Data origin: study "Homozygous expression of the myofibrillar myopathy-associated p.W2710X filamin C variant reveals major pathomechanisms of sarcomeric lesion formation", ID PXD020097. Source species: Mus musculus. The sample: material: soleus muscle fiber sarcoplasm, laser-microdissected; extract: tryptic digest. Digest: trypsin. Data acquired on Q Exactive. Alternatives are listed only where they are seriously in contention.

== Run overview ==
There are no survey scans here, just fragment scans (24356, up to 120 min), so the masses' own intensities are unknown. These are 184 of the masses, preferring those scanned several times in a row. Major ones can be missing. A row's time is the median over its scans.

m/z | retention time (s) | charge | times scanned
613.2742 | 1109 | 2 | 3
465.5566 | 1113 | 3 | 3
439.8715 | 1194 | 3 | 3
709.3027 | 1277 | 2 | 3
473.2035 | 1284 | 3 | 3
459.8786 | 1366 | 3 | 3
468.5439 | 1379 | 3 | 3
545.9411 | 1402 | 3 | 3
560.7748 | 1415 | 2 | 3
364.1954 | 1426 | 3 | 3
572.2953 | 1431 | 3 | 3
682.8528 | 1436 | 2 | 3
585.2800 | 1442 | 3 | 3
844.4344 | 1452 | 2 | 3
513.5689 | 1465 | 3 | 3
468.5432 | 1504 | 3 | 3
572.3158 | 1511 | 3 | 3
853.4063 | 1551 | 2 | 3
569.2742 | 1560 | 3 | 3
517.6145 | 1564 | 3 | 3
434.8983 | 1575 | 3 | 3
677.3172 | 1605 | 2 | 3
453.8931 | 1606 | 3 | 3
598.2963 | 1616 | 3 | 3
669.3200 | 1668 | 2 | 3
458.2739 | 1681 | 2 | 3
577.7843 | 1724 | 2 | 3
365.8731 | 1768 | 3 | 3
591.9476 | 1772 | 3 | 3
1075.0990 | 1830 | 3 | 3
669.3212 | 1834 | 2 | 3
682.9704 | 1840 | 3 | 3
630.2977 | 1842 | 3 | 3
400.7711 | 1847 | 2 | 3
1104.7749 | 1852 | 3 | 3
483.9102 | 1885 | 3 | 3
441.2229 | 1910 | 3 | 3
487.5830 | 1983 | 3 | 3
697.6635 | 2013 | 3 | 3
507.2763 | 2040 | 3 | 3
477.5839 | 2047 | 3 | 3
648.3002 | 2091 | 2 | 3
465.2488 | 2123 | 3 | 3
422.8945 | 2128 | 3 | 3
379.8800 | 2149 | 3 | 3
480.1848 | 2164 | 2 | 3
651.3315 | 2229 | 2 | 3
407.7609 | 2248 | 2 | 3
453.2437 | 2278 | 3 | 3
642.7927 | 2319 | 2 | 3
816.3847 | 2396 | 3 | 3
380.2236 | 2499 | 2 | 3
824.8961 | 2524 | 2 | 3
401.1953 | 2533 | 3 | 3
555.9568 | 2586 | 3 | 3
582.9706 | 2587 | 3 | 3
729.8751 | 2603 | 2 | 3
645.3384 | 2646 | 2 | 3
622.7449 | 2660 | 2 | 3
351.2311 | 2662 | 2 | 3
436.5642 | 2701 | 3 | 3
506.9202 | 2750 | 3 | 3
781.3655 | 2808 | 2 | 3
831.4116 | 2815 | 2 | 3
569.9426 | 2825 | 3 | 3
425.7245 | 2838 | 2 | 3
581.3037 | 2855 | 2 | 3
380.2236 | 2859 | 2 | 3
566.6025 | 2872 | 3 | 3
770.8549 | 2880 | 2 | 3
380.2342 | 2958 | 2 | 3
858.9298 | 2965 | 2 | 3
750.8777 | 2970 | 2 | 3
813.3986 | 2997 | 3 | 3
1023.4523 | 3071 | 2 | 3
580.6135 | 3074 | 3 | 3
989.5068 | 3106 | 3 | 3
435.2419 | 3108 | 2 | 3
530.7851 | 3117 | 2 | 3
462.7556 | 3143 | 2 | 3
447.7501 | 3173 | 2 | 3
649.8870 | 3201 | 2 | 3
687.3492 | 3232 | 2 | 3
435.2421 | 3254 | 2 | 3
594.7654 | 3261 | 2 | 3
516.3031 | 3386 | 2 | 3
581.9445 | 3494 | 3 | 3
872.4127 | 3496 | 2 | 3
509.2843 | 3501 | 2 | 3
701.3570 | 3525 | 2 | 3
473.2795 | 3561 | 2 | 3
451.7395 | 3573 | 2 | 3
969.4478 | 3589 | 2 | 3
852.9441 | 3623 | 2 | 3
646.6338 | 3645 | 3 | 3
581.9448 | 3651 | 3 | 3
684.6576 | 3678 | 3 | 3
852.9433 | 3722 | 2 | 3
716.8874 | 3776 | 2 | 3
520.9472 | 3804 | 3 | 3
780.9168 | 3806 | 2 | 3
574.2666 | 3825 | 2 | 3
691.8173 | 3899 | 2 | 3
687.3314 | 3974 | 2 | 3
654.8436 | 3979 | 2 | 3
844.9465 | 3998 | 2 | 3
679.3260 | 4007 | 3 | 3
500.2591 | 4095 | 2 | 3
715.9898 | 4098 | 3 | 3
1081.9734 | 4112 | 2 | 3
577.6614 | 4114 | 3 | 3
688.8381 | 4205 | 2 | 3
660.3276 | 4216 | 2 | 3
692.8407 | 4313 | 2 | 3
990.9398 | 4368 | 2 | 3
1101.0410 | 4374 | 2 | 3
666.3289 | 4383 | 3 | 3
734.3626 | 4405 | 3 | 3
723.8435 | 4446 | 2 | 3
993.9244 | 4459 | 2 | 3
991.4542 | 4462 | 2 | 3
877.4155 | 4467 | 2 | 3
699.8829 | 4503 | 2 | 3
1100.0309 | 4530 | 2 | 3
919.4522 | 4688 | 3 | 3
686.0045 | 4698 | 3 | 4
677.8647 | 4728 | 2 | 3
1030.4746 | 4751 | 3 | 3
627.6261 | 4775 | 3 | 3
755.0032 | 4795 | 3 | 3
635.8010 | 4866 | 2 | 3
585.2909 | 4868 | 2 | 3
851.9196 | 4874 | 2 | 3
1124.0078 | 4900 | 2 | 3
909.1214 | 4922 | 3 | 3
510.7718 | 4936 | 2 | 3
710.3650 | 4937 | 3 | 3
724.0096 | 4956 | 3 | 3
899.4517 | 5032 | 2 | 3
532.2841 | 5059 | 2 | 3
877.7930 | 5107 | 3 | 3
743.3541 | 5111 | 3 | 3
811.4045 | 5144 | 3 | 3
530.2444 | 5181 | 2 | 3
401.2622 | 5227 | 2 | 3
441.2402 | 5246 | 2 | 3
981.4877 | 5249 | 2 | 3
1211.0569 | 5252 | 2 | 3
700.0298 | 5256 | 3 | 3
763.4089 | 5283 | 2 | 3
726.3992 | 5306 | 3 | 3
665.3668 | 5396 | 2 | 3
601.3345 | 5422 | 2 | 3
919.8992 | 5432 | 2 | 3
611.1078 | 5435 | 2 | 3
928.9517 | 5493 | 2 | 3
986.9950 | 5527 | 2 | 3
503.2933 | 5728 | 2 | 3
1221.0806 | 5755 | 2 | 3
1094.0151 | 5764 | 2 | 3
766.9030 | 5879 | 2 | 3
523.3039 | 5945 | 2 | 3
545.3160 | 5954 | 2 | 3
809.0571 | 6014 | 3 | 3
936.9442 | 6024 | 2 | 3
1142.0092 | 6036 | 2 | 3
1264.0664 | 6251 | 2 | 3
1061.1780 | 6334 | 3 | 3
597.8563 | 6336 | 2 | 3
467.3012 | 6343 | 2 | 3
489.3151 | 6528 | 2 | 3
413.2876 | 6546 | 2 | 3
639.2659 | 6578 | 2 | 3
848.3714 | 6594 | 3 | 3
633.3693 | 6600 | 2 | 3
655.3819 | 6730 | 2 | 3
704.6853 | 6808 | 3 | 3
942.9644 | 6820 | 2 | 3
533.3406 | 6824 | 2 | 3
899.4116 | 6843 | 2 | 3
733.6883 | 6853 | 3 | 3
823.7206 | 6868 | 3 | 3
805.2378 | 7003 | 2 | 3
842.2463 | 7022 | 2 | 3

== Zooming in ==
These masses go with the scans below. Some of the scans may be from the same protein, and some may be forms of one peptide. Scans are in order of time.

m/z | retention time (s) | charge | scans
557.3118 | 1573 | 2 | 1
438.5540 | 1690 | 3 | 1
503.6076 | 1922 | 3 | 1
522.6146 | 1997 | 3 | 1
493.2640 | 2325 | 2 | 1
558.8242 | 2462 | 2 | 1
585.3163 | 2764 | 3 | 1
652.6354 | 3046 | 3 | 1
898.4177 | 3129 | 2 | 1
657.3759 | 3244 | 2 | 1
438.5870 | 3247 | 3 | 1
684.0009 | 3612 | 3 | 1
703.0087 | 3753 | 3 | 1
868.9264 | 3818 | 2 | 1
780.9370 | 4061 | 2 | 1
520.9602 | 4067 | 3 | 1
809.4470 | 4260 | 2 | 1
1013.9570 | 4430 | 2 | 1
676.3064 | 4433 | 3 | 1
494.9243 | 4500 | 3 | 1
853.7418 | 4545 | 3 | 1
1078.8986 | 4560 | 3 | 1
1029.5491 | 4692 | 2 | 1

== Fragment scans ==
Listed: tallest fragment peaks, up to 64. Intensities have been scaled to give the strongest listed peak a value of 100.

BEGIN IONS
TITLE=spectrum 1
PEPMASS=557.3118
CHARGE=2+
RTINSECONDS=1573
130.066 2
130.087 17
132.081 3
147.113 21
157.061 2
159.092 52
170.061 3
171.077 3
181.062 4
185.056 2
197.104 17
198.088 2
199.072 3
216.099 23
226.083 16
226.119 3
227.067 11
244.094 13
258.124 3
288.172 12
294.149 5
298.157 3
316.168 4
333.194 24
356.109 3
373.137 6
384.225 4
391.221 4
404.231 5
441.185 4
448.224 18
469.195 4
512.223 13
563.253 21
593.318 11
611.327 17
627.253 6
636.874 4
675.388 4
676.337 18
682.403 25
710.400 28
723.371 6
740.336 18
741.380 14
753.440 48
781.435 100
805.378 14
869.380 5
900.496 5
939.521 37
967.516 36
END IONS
Ions assigned:
y1 +K: 147.113
y2 +W: 333.194
y3 +A: 404.231
y6 +ATV: 675.388
y8 +PQ: 900.496
b6: 611.327
b7 +V: 710.400
b8 +A: 781.435
b8++: 391.221
b9 +W: 967.516
y1-NH3: 130.087
y2-NH3: 316.168
b2-NH3: 197.104
b6-H2O: 593.318
a7: 682.403
a8: 753.440
a9: 939.521
internal PQ: 226.119
internal AW: 258.124
imm. W: 159.092
ID: GRPQATVAWK, probability 0.99
Looks chimeric with: NEELDAM[+15.9949]M[+15.9949]K/2 at m/z 556.73, with b2 244.094, y2 294.149, b3 373.137, y3 441.185, y4 512.223, y5 627.253, y6 740.336, y7 869.380

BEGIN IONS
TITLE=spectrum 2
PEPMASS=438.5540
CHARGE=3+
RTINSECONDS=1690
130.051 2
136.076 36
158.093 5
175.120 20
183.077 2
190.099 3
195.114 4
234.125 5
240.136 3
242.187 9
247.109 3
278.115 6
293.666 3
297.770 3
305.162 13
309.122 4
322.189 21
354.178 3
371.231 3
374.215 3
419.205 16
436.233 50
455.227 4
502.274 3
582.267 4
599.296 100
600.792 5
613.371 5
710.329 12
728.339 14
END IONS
Ions assigned:
y1 +R: 175.120
y2 +F: 322.189
y3 +N: 436.233
y4 +Y: 599.296
y5 +E: 728.339
y9++: 600.792
b2 +LK: 242.187
b3 +E: 371.231
b5++ +NT: 293.666
y1-NH3: 158.093
y2-NH3: 305.162
y3-NH3: 419.205
y4-NH3: 582.267
y5-H2O: 710.329
internal YN: 278.115
imm. Y: 136.076
ID: LKENTEYNFR, probability 0.99

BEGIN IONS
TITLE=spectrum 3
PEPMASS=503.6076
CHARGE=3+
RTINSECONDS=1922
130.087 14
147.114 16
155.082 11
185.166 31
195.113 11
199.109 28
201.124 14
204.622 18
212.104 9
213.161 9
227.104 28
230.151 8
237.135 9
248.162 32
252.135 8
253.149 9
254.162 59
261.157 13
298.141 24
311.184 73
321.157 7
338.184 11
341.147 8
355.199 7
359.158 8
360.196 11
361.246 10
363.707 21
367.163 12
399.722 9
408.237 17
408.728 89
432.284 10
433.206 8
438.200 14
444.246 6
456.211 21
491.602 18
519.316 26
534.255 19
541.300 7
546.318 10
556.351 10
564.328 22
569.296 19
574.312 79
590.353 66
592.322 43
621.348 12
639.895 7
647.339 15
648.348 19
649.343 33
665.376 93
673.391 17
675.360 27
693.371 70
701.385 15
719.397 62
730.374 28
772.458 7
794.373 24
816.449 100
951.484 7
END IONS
Ions assigned:
y1 +K: 147.114
y2 +T: 248.162
y3 +I: 361.246
y4 +A: 432.284
y5 +S: 519.316
y6 +A: 590.353
y7 +E: 719.397
y8 +P: 816.449
y8++: 408.728
b2 +RP: 254.162
b3 +G: 311.184
b4 +P: 408.237
b4++: 204.622
b5++ +P: 253.149
b6 +S: 592.322
b7 +T: 693.371
y1-NH3: 130.087
y2-H2O: 230.151
y7-H2O: 701.385
y8-H2O++: 399.722
b2-NH3: 237.135
b6-H2O: 574.312
b7-H2O: 675.360
b7-H2O++: 338.184
a6: 564.328
a7: 665.376
internal PG: 155.082
internal PP: 195.113
internal TP: 199.109
internal PE: 227.104
internal PGP: 252.135
internal PEA: 298.141
internal EASA: 359.158
internal PEASA: 456.211
internal PEASAI: 569.296
ID: RPGPPSTPEASAITK, probability 0.99

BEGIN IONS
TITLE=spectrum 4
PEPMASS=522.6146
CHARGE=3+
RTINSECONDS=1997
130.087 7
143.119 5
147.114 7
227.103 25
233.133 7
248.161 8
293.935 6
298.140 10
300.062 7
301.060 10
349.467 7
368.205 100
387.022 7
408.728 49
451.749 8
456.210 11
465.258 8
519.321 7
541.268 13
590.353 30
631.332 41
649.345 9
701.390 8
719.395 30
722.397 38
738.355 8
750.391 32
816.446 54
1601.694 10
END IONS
Against scan 3, this peptide measures about 57.02 Da heavier. Recurring here: scan 3's y1, y2, y5, y6, y7, y8 and y8++. Shifted by that mass, divided by the ion's charge: scan 3's b3 to 368.205, b4 to 465.258, b4++ to 233.133, b6 to 649.345, b7 to 750.391.
Ions assigned:
y1 +K: 147.114
y2 +T: 248.161
y5 +SAI: 519.321
y6 +A: 590.353
y7 +E: 719.395
y8 +P: 816.446
y8++: 408.728
b3 +[+57.0215]-RPG: 368.205
b4 +P: 465.258
b4++: 233.133
b6 +PS: 649.345
b7 +T: 750.391
y1-NH3: 130.087
y7-H2O: 701.390
b6-H2O: 631.332
a7: 722.397
internal PE: 227.103
internal PEA: 298.140
internal PEASA: 456.210
ID: [+57.0215]-RPGPPSTPEASAITK, probability 0.75; or anything else, probability 0.25

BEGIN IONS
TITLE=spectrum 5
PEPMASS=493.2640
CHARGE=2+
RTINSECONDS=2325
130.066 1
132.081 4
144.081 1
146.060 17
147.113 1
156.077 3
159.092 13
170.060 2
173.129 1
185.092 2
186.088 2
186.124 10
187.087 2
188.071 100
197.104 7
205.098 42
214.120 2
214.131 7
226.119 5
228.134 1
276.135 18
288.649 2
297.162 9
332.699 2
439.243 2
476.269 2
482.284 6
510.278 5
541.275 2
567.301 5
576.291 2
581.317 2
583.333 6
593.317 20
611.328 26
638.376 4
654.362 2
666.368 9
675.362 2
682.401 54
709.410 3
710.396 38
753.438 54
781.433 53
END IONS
Against scan 1, the neutral mass is about 128.10 Da lighter. Shared peaks include that scan's b6, b7 and b8. Shifted by that mass: that scan's y2 to 205.098 (y1 here), y3 to 276.135 (y2 here).
Ions assigned:
y1 +W: 205.098
y2 +A: 276.135
b2 +GR: 214.131
b4 +PQ: 439.243
b5 +A: 510.278
b6 +T: 611.328
b7 +V: 710.396
b8 +A: 781.433
y1-H2O: 187.087
b2-NH3: 197.104
b6-H2O: 593.317
b6-H2O++: 297.162
a5: 482.284
a6: 583.333
a7: 682.401
a8: 753.438
internal PQ: 226.119
imm. W: 159.092
ID: GRPQATVAW, probability 0.99

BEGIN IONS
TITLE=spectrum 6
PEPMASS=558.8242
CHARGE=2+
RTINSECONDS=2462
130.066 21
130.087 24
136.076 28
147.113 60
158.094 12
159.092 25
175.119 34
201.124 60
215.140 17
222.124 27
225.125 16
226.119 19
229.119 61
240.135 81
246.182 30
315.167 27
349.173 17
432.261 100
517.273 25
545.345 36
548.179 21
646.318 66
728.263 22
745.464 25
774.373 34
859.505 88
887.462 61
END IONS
Ions assigned:
y1 +K: 147.113
y2 +V: 246.182
y3 +W: 432.261
y4 +L: 545.345
y6 +SI: 745.464
y7 +N: 859.505
y1-NH3: 130.087
b2-H2O: 240.135
internal SI: 201.124
internal NSI: 315.167
imm. W: 159.092
ID: EKNSILWVK, probability 0.99
Looks chimeric with: VELQELNDR/2 at m/z 558.29, with y1 175.119, b2 229.119, y4 517.273, y5 646.318, y6 774.373, y7 887.462

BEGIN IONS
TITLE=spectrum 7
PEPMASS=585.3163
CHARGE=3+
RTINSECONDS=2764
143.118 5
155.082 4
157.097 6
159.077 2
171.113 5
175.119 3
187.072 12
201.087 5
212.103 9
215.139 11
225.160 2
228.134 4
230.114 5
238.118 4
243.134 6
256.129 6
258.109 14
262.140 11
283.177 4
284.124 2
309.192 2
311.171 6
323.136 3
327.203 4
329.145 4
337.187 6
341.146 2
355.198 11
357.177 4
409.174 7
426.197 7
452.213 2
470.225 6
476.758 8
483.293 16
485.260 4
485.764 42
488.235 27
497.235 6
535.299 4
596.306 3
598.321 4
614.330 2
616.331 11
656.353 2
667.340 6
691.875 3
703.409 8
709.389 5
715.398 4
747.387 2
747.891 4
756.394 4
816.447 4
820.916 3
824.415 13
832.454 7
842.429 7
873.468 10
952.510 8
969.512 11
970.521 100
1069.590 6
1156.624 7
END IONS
Ions assigned:
y2 +DK: 262.140
y4 +PE: 488.235
y5 +K: 616.331
y6 +V: 715.398
y7 +T: 816.447
y8 +G: 873.468
y9 +P: 970.521
y9++: 485.764
y10 +V: 1069.590
y10++: 535.299
y11 +S: 1156.624
y12++ +A: 614.330
b2 +VG: 157.097
b4 +LG: 327.203
b7 +EAA: 598.321
y4-H2O: 470.225
y9-H2O: 952.510
y9-H2O++: 476.758
b4-H2O: 309.192
b8-H2O: 667.340
internal GL-CO: 143.118
internal PG: 155.082
internal AS: 159.077
internal GL: 171.113
internal GE: 187.072
internal EA: 201.087
internal AAS-H2O: 212.103
internal GLG: 228.134
internal AAS: 230.114
internal PGT-H2O: 238.118
internal PGT: 256.129
internal GEA: 258.109
internal GEAA: 329.145
internal KPE-H2O: 337.187
internal KPE: 355.198
internal GLGE: 357.177
internal PGTVK: 483.293
ID: VGLGEAASVPGTVKPEDK, probability 0.99

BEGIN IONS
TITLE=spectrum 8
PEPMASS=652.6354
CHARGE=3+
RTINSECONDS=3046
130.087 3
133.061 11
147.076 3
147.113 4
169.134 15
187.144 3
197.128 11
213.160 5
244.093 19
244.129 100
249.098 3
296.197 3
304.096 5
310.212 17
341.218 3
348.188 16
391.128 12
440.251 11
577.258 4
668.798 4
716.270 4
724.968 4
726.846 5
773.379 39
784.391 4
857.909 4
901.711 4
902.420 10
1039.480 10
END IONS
Ions assigned:
y1 +K: 147.113
y4 +GGS: 348.188
y6 +ND: 577.258
y8 +PV: 773.379
y9 +E: 902.420
y10 +H: 1039.480
y13++ +VQW: 726.846
b2 +DQ: 244.093
b3 +M[+15.9949]: 391.128
y1-NH3: 130.087
y12-NH3++: 668.798
internal LVQ: 341.218
ID: DQM[+15.9949]LVQWHEPVNDGGSK, probability 0.99

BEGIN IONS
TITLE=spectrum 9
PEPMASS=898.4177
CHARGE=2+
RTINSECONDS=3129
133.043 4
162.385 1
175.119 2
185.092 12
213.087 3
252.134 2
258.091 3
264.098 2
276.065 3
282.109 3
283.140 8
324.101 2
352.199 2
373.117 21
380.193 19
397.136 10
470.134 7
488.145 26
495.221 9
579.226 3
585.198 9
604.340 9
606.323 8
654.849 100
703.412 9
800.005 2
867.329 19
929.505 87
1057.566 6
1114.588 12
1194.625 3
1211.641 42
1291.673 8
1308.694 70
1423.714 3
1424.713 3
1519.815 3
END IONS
Ions assigned:
y1 +R: 175.119
y5: 604.340
y6 +V: 703.412
y8 +PE: 929.505
y9 +Q: 1057.566
y10 +G: 1114.588
y11 +P: 1211.641
y11++: 606.323
y12 +P: 1308.694
y12++: 654.849
y13 +D: 1423.714
b2 +DP: 213.087
b3 +C[+57.0215]: 373.117
b4 +D: 488.145
b5 +P: 585.198
b8 +PGQ: 867.329
y12-NH3: 1291.673
b4-H2O: 470.134
a2: 185.092
internal PPG: 252.134
internal PC[+57.0215]: 258.091
internal C[+57.0215]D: 276.065
internal PGQ: 283.140
internal PPGQ: 380.193
imm. C(cam): 133.043
y13 13C: 1424.713
ID: DPC[+57.0215]DPPGQPEVTNITR, probability 0.99

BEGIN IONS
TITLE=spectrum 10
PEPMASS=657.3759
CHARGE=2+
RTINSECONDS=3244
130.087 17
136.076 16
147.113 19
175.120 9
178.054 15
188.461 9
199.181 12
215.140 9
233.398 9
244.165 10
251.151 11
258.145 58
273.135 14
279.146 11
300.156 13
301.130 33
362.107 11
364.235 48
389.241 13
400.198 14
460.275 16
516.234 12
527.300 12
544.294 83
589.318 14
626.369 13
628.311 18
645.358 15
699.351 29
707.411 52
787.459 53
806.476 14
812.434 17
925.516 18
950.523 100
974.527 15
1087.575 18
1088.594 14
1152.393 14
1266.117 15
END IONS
Ions assigned:
y1 +K: 147.113
y3 +LE: 389.241
y4 +A: 460.275
y5 +E: 589.318
y7 +VV: 787.459
y8 +Y: 950.523
y9 +H: 1087.575
y9++: 544.294
b3 +IIH: 364.235
b4 +Y: 527.300
b5 +V: 626.369
b8 +VEA: 925.516
y1-NH3: 130.087
y2-H2O: 258.145
a2: 199.181
internal IH: 251.151
internal HY-CO: 273.135
internal VEA: 300.156
internal HY: 301.130
internal HYV: 400.198
imm. Y: 136.076
ID: IIHYVVEALEK, probability 0.99

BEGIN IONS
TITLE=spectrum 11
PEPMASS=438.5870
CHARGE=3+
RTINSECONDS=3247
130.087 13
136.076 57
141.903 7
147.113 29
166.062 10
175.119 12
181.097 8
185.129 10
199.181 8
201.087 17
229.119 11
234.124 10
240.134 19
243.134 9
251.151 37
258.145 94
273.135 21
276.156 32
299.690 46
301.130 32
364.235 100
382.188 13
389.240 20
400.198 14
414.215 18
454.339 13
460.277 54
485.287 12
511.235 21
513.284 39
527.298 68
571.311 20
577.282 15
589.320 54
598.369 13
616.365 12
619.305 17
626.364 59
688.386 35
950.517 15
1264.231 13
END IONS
The same neutral mass as scan 10, at another charge and at about the same time. Shared peaks include that scan's b3, b4, b5, y1, y3, y4, y5 and y8.
Ions assigned:
y1 +K: 147.113
y2 +E: 276.156
y3 +L: 389.240
y4 +A: 460.277
y5 +E: 589.320
y6 +V: 688.386
y8 +YV: 950.517
b3 +IIH: 364.235
b4 +Y: 527.298
b5 +V: 626.364
y1-NH3: 130.087
y2-H2O: 258.145
y5-H2O: 571.311
a2: 199.181
a5: 598.369
internal AL: 185.129
internal EA: 201.087
internal VE: 229.119
internal LE: 243.134
internal IH: 251.151
internal HY-CO: 273.135
internal HY: 301.130
internal HYV: 400.198
internal IHY: 414.215
internal IHYV: 513.284
imm. Y: 136.076
ID: IIHYVVEALEK, probability 0.90; or IHIYVVEALEK, probability 0.10
Two adjacent residues could be the other way round.

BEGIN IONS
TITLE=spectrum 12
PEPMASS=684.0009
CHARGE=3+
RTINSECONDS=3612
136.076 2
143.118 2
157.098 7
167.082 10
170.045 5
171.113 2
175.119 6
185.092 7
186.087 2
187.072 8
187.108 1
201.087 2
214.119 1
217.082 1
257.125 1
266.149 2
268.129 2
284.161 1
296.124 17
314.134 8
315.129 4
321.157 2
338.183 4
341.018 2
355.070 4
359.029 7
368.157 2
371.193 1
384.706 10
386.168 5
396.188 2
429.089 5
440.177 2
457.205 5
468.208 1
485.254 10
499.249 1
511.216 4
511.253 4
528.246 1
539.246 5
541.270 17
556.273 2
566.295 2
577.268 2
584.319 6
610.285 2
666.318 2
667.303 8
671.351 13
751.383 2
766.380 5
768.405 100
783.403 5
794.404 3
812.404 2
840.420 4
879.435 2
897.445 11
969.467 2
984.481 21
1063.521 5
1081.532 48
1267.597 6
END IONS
Ions assigned:
y1 +R: 175.119
y2 +Y: 338.183
y3 +F: 485.254
y4 +V: 584.319
y5 +S: 671.351
y6 +P: 768.405
y6++: 384.706
y7 +E: 897.445
y8 +S: 984.481
y9 +P: 1081.532
y9++: 541.270
y11 +GE: 1267.597
b2 +VA: 171.113
b4 +AE: 371.193
b6 +NA: 556.273
b9 +AGV: 783.403
b10 +G: 840.420
b11 +E: 969.467
y2-NH3: 321.157
y6-NH3: 751.383
y7-H2O: 879.435
y9-H2O: 1063.521
b5-NH3: 468.208
b6-NH3: 539.246
b7-NH3: 610.285
b8-H2O: 666.318
b8-NH3: 667.303
b9-NH3: 766.380
a2: 143.118
internal GV: 157.098
internal PS-H2O: 167.082
internal PS: 185.092
internal NA: 186.087
internal GE: 187.072
internal SV: 187.108
internal AE: 201.087
internal GVG: 214.119
internal SE: 217.082
internal NAA: 257.125
internal PSV-H2O: 266.149
internal PSV: 284.161
internal EPS-H2O: 296.124
internal EPS: 314.134
internal AEN: 315.129
internal AAEN: 386.168
imm. Y: 136.076
ID: VAAENAAGVGEPSEPSVFYR, probability 0.99

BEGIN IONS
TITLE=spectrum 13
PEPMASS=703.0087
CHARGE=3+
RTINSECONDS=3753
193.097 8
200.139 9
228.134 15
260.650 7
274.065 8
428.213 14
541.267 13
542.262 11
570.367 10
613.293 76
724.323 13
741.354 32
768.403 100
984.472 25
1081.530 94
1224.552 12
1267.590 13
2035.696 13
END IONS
Ions assigned:
y6: 768.403
y8 +SE: 984.472
y9 +P: 1081.530
y9++: 541.267
y11 +GE: 1267.590
b2 +[+57.0215]-VA: 228.134
b4 +AE: 428.213
b6 +NA: 613.293
b8 +AG: 741.354
b8-NH3: 724.323
a2: 200.139
ID: [+57.0215]-VAAENAAGVGEPSEPSVFYR, probability 0.40; or anything else, probability 0.60

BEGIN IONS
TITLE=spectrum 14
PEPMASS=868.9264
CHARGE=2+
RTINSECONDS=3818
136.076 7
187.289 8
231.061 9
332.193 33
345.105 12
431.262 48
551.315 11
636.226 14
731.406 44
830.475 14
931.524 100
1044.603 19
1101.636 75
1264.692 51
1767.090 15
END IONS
Ions assigned:
y3 +GQK: 332.193
y4 +V: 431.262
y7 +SNV: 731.406
y8 +V: 830.475
y9 +T: 931.524
y10 +I: 1044.603
y11 +G: 1101.636
y11++: 551.315
y12 +Y: 1264.692
b2 +DD: 231.061
b4 +GG: 345.105
b6 +QY: 636.226
imm. Y: 136.076
ID: DDGGQYGITVSNVVGQK, probability 0.99

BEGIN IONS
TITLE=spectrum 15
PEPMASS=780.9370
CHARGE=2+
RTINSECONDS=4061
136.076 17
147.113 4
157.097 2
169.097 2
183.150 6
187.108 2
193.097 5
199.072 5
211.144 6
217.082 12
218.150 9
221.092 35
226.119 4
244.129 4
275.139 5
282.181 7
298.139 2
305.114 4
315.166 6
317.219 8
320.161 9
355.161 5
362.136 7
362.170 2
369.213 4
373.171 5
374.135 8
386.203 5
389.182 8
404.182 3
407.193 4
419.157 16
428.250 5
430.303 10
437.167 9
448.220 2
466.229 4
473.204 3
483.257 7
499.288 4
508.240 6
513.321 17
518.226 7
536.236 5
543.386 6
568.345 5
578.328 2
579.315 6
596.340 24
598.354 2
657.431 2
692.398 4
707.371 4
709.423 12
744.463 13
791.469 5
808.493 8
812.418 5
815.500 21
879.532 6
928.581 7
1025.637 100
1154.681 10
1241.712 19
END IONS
Ions assigned:
y1 +K: 147.113
y2 +A: 218.150
y3 +V: 317.219
y4 +I: 430.303
y5 +I: 543.386
y6 +N: 657.431
y7 +S: 744.463
y8 +A: 815.500
y9 +L: 928.581
y10 +P: 1025.637
y10++: 513.321
y11 +E: 1154.681
y12 +S: 1241.712
b2 +YG: 221.092
b3 +V: 320.161
b4 +S: 407.193
b5 +E: 536.236
b4-H2O: 389.182
b5-H2O: 518.226
a2: 193.097
a5: 508.240
internal GV: 157.097
internal VS-H2O: 169.097
internal PL-CO: 183.150
internal VS: 187.108
internal SE-H2O: 199.072
internal PL: 211.144
internal SE: 217.082
internal GVS-H2O: 226.119
internal GVS: 244.129
internal PLA: 282.181
internal SNI: 315.166
internal PLAS: 369.213
internal GVSE: 373.171
internal LASN: 386.203
internal SNII: 428.250
internal PLASN: 483.257
internal PLASNI: 596.340
imm. Y: 136.076
ID: YGVSEPLASNIIVAK, probability 0.99

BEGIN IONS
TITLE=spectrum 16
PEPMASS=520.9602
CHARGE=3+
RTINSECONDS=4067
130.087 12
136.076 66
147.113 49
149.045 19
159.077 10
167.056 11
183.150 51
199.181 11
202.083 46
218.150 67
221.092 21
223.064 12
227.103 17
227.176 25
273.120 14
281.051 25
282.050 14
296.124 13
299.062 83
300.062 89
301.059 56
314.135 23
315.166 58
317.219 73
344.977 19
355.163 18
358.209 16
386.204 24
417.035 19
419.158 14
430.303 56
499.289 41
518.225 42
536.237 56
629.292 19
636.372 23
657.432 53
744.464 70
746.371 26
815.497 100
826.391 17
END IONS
Same neutral mass as scan 15, at another charge and at about the same time. Recurring here: scan 15's b5, y1, y2, y3, y4, y6, y7 and y8.
Ions assigned:
y1 +K: 147.113
y2 +A: 218.150
y3 +V: 317.219
y4 +I: 430.303
y6 +NI: 657.432
y7 +S: 744.464
y8 +A: 815.497
b2 +YG: 221.092
b5 +VSE: 536.237
b7 +PL: 746.371
y1-NH3: 130.087
b5-H2O: 518.225
internal AS: 159.077
internal II-CO: 199.181
internal SN: 202.083
internal EP: 227.103
internal II: 227.176
internal ASN: 273.120
internal SEP-H2O: 296.124
internal SEP: 314.135
internal SNI: 315.166
internal LASN: 386.204
imm. Y: 136.076
ID: YGVSEPLASNIIVAK, probability 0.99

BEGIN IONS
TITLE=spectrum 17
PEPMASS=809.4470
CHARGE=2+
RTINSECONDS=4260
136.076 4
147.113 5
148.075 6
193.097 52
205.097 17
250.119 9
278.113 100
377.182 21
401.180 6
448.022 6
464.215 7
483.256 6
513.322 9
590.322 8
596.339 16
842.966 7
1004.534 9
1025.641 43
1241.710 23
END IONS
Ions assigned:
y1 +K: 147.113
y10: 1025.641
y10++: 513.322
y12 +SE: 1241.710
b2 +[+57.0215]-YG: 278.113
b3 +V: 377.182
b4 +S: 464.215
a1: 193.097
a2: 250.119
internal PLASN: 483.256
internal PLASNI: 596.339
imm. Y: 136.076
ID: [+57.0215]-YGVSEPLASNIIVAK, probability 0.35; or anything else, probability 0.65

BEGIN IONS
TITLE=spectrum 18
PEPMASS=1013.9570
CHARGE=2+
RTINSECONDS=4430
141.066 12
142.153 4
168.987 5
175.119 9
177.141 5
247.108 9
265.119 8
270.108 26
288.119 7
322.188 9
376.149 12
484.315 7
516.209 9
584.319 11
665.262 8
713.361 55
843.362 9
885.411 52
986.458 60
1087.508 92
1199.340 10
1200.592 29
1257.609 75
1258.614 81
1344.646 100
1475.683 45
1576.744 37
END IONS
Ions assigned:
y1 +R: 175.119
y2 +F: 322.188
y4 +YV: 584.319
y5 +E: 713.361
y7 +GD: 885.411
y8 +T: 986.458
y9 +T: 1087.508
y10 +L: 1200.592
y11 +G: 1257.609
y12 +S: 1344.646
y13 +M: 1475.683
y14 +T: 1576.744
b3 +GTE: 288.119
b2-H2O: 141.066
b3-H2O: 270.108
b6-H2O: 665.262
internal YT-H2O: 247.108
internal YT: 265.119
y11 13C: 1258.614
ID: GTEYTMSGLTTGDEYVFR, probability 0.99

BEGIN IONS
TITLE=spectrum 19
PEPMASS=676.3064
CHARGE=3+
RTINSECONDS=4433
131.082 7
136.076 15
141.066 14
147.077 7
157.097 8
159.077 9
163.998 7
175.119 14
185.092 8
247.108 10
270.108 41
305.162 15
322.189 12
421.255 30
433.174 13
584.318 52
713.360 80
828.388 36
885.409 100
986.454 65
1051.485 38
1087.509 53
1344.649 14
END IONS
The same neutral mass as scan 18, in a different charge state and at about the same time. The peaks in common include scan 18's y1, y2, y4, y5, y7, y8, y9 and y12.
Ions assigned:
y1 +R: 175.119
y2 +F: 322.189
y3 +V: 421.255
y4 +Y: 584.318
y5 +E: 713.360
y6 +D: 828.388
y7 +G: 885.409
y8 +T: 986.454
y9 +T: 1087.509
y12 +SGL: 1344.649
b2 +GT: 159.077
y2-NH3: 305.162
b2-H2O: 141.066
b3-H2O: 270.108
b4-H2O: 433.174
a2: 131.082
imm. Y: 136.076
ID: GTEYTMSGLTTGDEYVFR, probability 0.99

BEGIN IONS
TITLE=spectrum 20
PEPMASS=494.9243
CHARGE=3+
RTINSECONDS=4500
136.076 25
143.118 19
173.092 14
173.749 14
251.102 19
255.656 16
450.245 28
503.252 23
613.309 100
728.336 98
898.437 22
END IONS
Ions assigned:
y3 +QFR: 450.245
y4 +Y: 613.309
y5 +D: 728.336
y7 +GL: 898.437
b2 +AT: 173.092
imm. Y: 136.076
ID: ATGLIEGLDYQFR, probability 0.90

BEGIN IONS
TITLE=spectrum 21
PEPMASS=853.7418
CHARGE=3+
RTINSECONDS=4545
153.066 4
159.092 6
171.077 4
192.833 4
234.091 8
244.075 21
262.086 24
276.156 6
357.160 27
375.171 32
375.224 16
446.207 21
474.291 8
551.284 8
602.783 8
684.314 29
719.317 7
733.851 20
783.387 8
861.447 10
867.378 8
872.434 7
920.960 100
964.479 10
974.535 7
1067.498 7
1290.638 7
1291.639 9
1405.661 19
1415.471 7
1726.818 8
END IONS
Ions assigned:
y2 +EK: 276.156
y3 +V: 375.224
y4 +V: 474.291
y7 +SHY: 861.447
y8 +I: 974.535
y12: 1290.638
y13 +D: 1405.661
y16++ +PLQ: 872.434
y17++ +P: 920.960
y18++ +S: 964.479
b2 +C[+57.0215]T: 262.086
b3 +L: 375.171
b4 +A: 446.207
b6 +WS: 719.317
y16-NH3: 1726.818
b2-H2O: 244.075
b3-H2O: 357.160
a2: 234.091
internal PPLQD: 551.284
imm. W: 159.092
y12 13C: 1291.639
ID: C[+57.0215]TLAWSPPLQDGGSDISHYVVEK, probability 0.99

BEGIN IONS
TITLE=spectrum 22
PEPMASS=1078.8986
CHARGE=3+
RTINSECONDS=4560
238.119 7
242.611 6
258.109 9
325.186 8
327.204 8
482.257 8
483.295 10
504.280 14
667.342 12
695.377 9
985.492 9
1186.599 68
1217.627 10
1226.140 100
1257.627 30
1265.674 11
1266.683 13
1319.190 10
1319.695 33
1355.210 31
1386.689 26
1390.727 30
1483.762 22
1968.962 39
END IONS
Against scan 7, the neutral mass is about 1480.75 Da heavier. Recurring here: that scan's b4. Shifted by that mass, divided by the ion's charge: scan 7's y4 to 1968.962 (y17 here), y9++ to 1226.140 (y22++ here).
Ions assigned:
y4: 504.280
y10: 1186.599
y11 +A: 1257.627
y12 +E: 1386.689
y17: 1968.962
y22++: 1226.140
y24++ +SV: 1319.190
b4: 327.204
y22-NH3++: 1217.627
b8-H2O: 667.342
internal GEA: 258.109
internal PGTVK: 483.295
ID: VGLGEAASVPGTVKPEDKLEAPELDLDSELR, probability 0.90

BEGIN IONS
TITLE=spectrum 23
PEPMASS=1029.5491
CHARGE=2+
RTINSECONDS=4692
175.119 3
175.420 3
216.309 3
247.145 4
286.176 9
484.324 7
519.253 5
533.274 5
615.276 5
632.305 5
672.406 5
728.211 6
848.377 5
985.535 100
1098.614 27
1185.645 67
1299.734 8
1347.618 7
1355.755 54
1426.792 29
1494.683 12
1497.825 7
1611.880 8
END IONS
Ions assigned:
y1 +R: 175.119
y4 +PLV: 484.324
y6 +TS: 672.406
y9 +PSE: 985.535
y10 +L: 1098.614
y11 +S: 1185.645
y13 +GL: 1355.755
y14 +A: 1426.792
y15 +A: 1497.825
y16 +N: 1611.880
b2 +VF: 247.145
b6: 632.305
b6-NH3: 615.276
ID: VFAENAAGLSLPSETSPLVR, probability 0.99
Looks chimeric with: TLAYLFSGAAAAAEAESGGGGGK/2 at m/z 1028.51, with b3 286.176, y7 519.253, y10 848.377, y17 1347.618, y18 1494.683

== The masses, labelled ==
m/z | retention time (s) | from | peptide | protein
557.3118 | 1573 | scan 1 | GRPQATVAWK | Ttn
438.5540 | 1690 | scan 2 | LKENTEYNFR | Ttn
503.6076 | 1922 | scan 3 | RPGPPSTPEASAITK | Ttn
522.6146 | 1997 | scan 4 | [+57.0215]-RPGPPSTPEASAITK (uncertain) | Ttn, if the peptide is right
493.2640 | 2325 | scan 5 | GRPQATVAW | Ttn
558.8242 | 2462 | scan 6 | EKNSILWVK | Ttn
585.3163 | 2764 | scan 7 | VGLGEAASVPGTVKPEDK | Ttn
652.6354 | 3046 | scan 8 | DQM[+15.9949]LVQWHEPVNDGGSK | Ttn
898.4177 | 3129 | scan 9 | DPC[+57.0215]DPPGQPEVTNITR | Ttn
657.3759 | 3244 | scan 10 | IIHYVVEALEK | Ttn
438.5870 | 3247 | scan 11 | IIHYVVEALEK | Ttn
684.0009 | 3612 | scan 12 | VAAENAAGVGEPSEPSVFYR | Ttn
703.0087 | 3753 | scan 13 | [+57.0215]-VAAENAAGVGEPSEPSVFYR (only a guess) | Ttn, if the peptide is right
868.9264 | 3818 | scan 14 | DDGGQYGITVSNVVGQK | Ttn
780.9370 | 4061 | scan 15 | YGVSEPLASNIIVAK | Ttn
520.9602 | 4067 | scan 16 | YGVSEPLASNIIVAK | Ttn
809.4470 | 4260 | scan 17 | [+57.0215]-YGVSEPLASNIIVAK (only a guess) | Ttn, if the peptide is right
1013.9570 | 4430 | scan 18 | GTEYTMSGLTTGDEYVFR | Ttn
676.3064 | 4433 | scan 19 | GTEYTMSGLTTGDEYVFR | Ttn
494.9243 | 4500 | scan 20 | ATGLIEGLDYQFR | Ttn
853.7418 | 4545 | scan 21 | C[+57.0215]TLAWSPPLQDGGSDISHYVVEK | Ttn
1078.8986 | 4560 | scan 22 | VGLGEAASVPGTVKPEDKLEAPELDLDSELR | Ttn
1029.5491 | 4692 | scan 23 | VFAENAAGLSLPSETSPLVR | Ttn

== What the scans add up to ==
- Scans 1, 2, 3, 5, 6, 7, 8, 9, 10, 11, 12, 14, 15, 16, 18, 19, 20, 21, 22 and 23: 17 peptides of Titin (Ttn, A2ASS6). These scans cover residues 25084-25100, 25525-25547, 25790-25820, 26308-26324, 26334-26342, 26690-26704, 26765-26784, 26857-26866, 27209-27218, 27472-27487, 27846-27865, 27928-27945, 28195-28205, 29526-29540 and 29607-29619 of its 35213 residues. Scans 4, 13 and 17 may belong here too.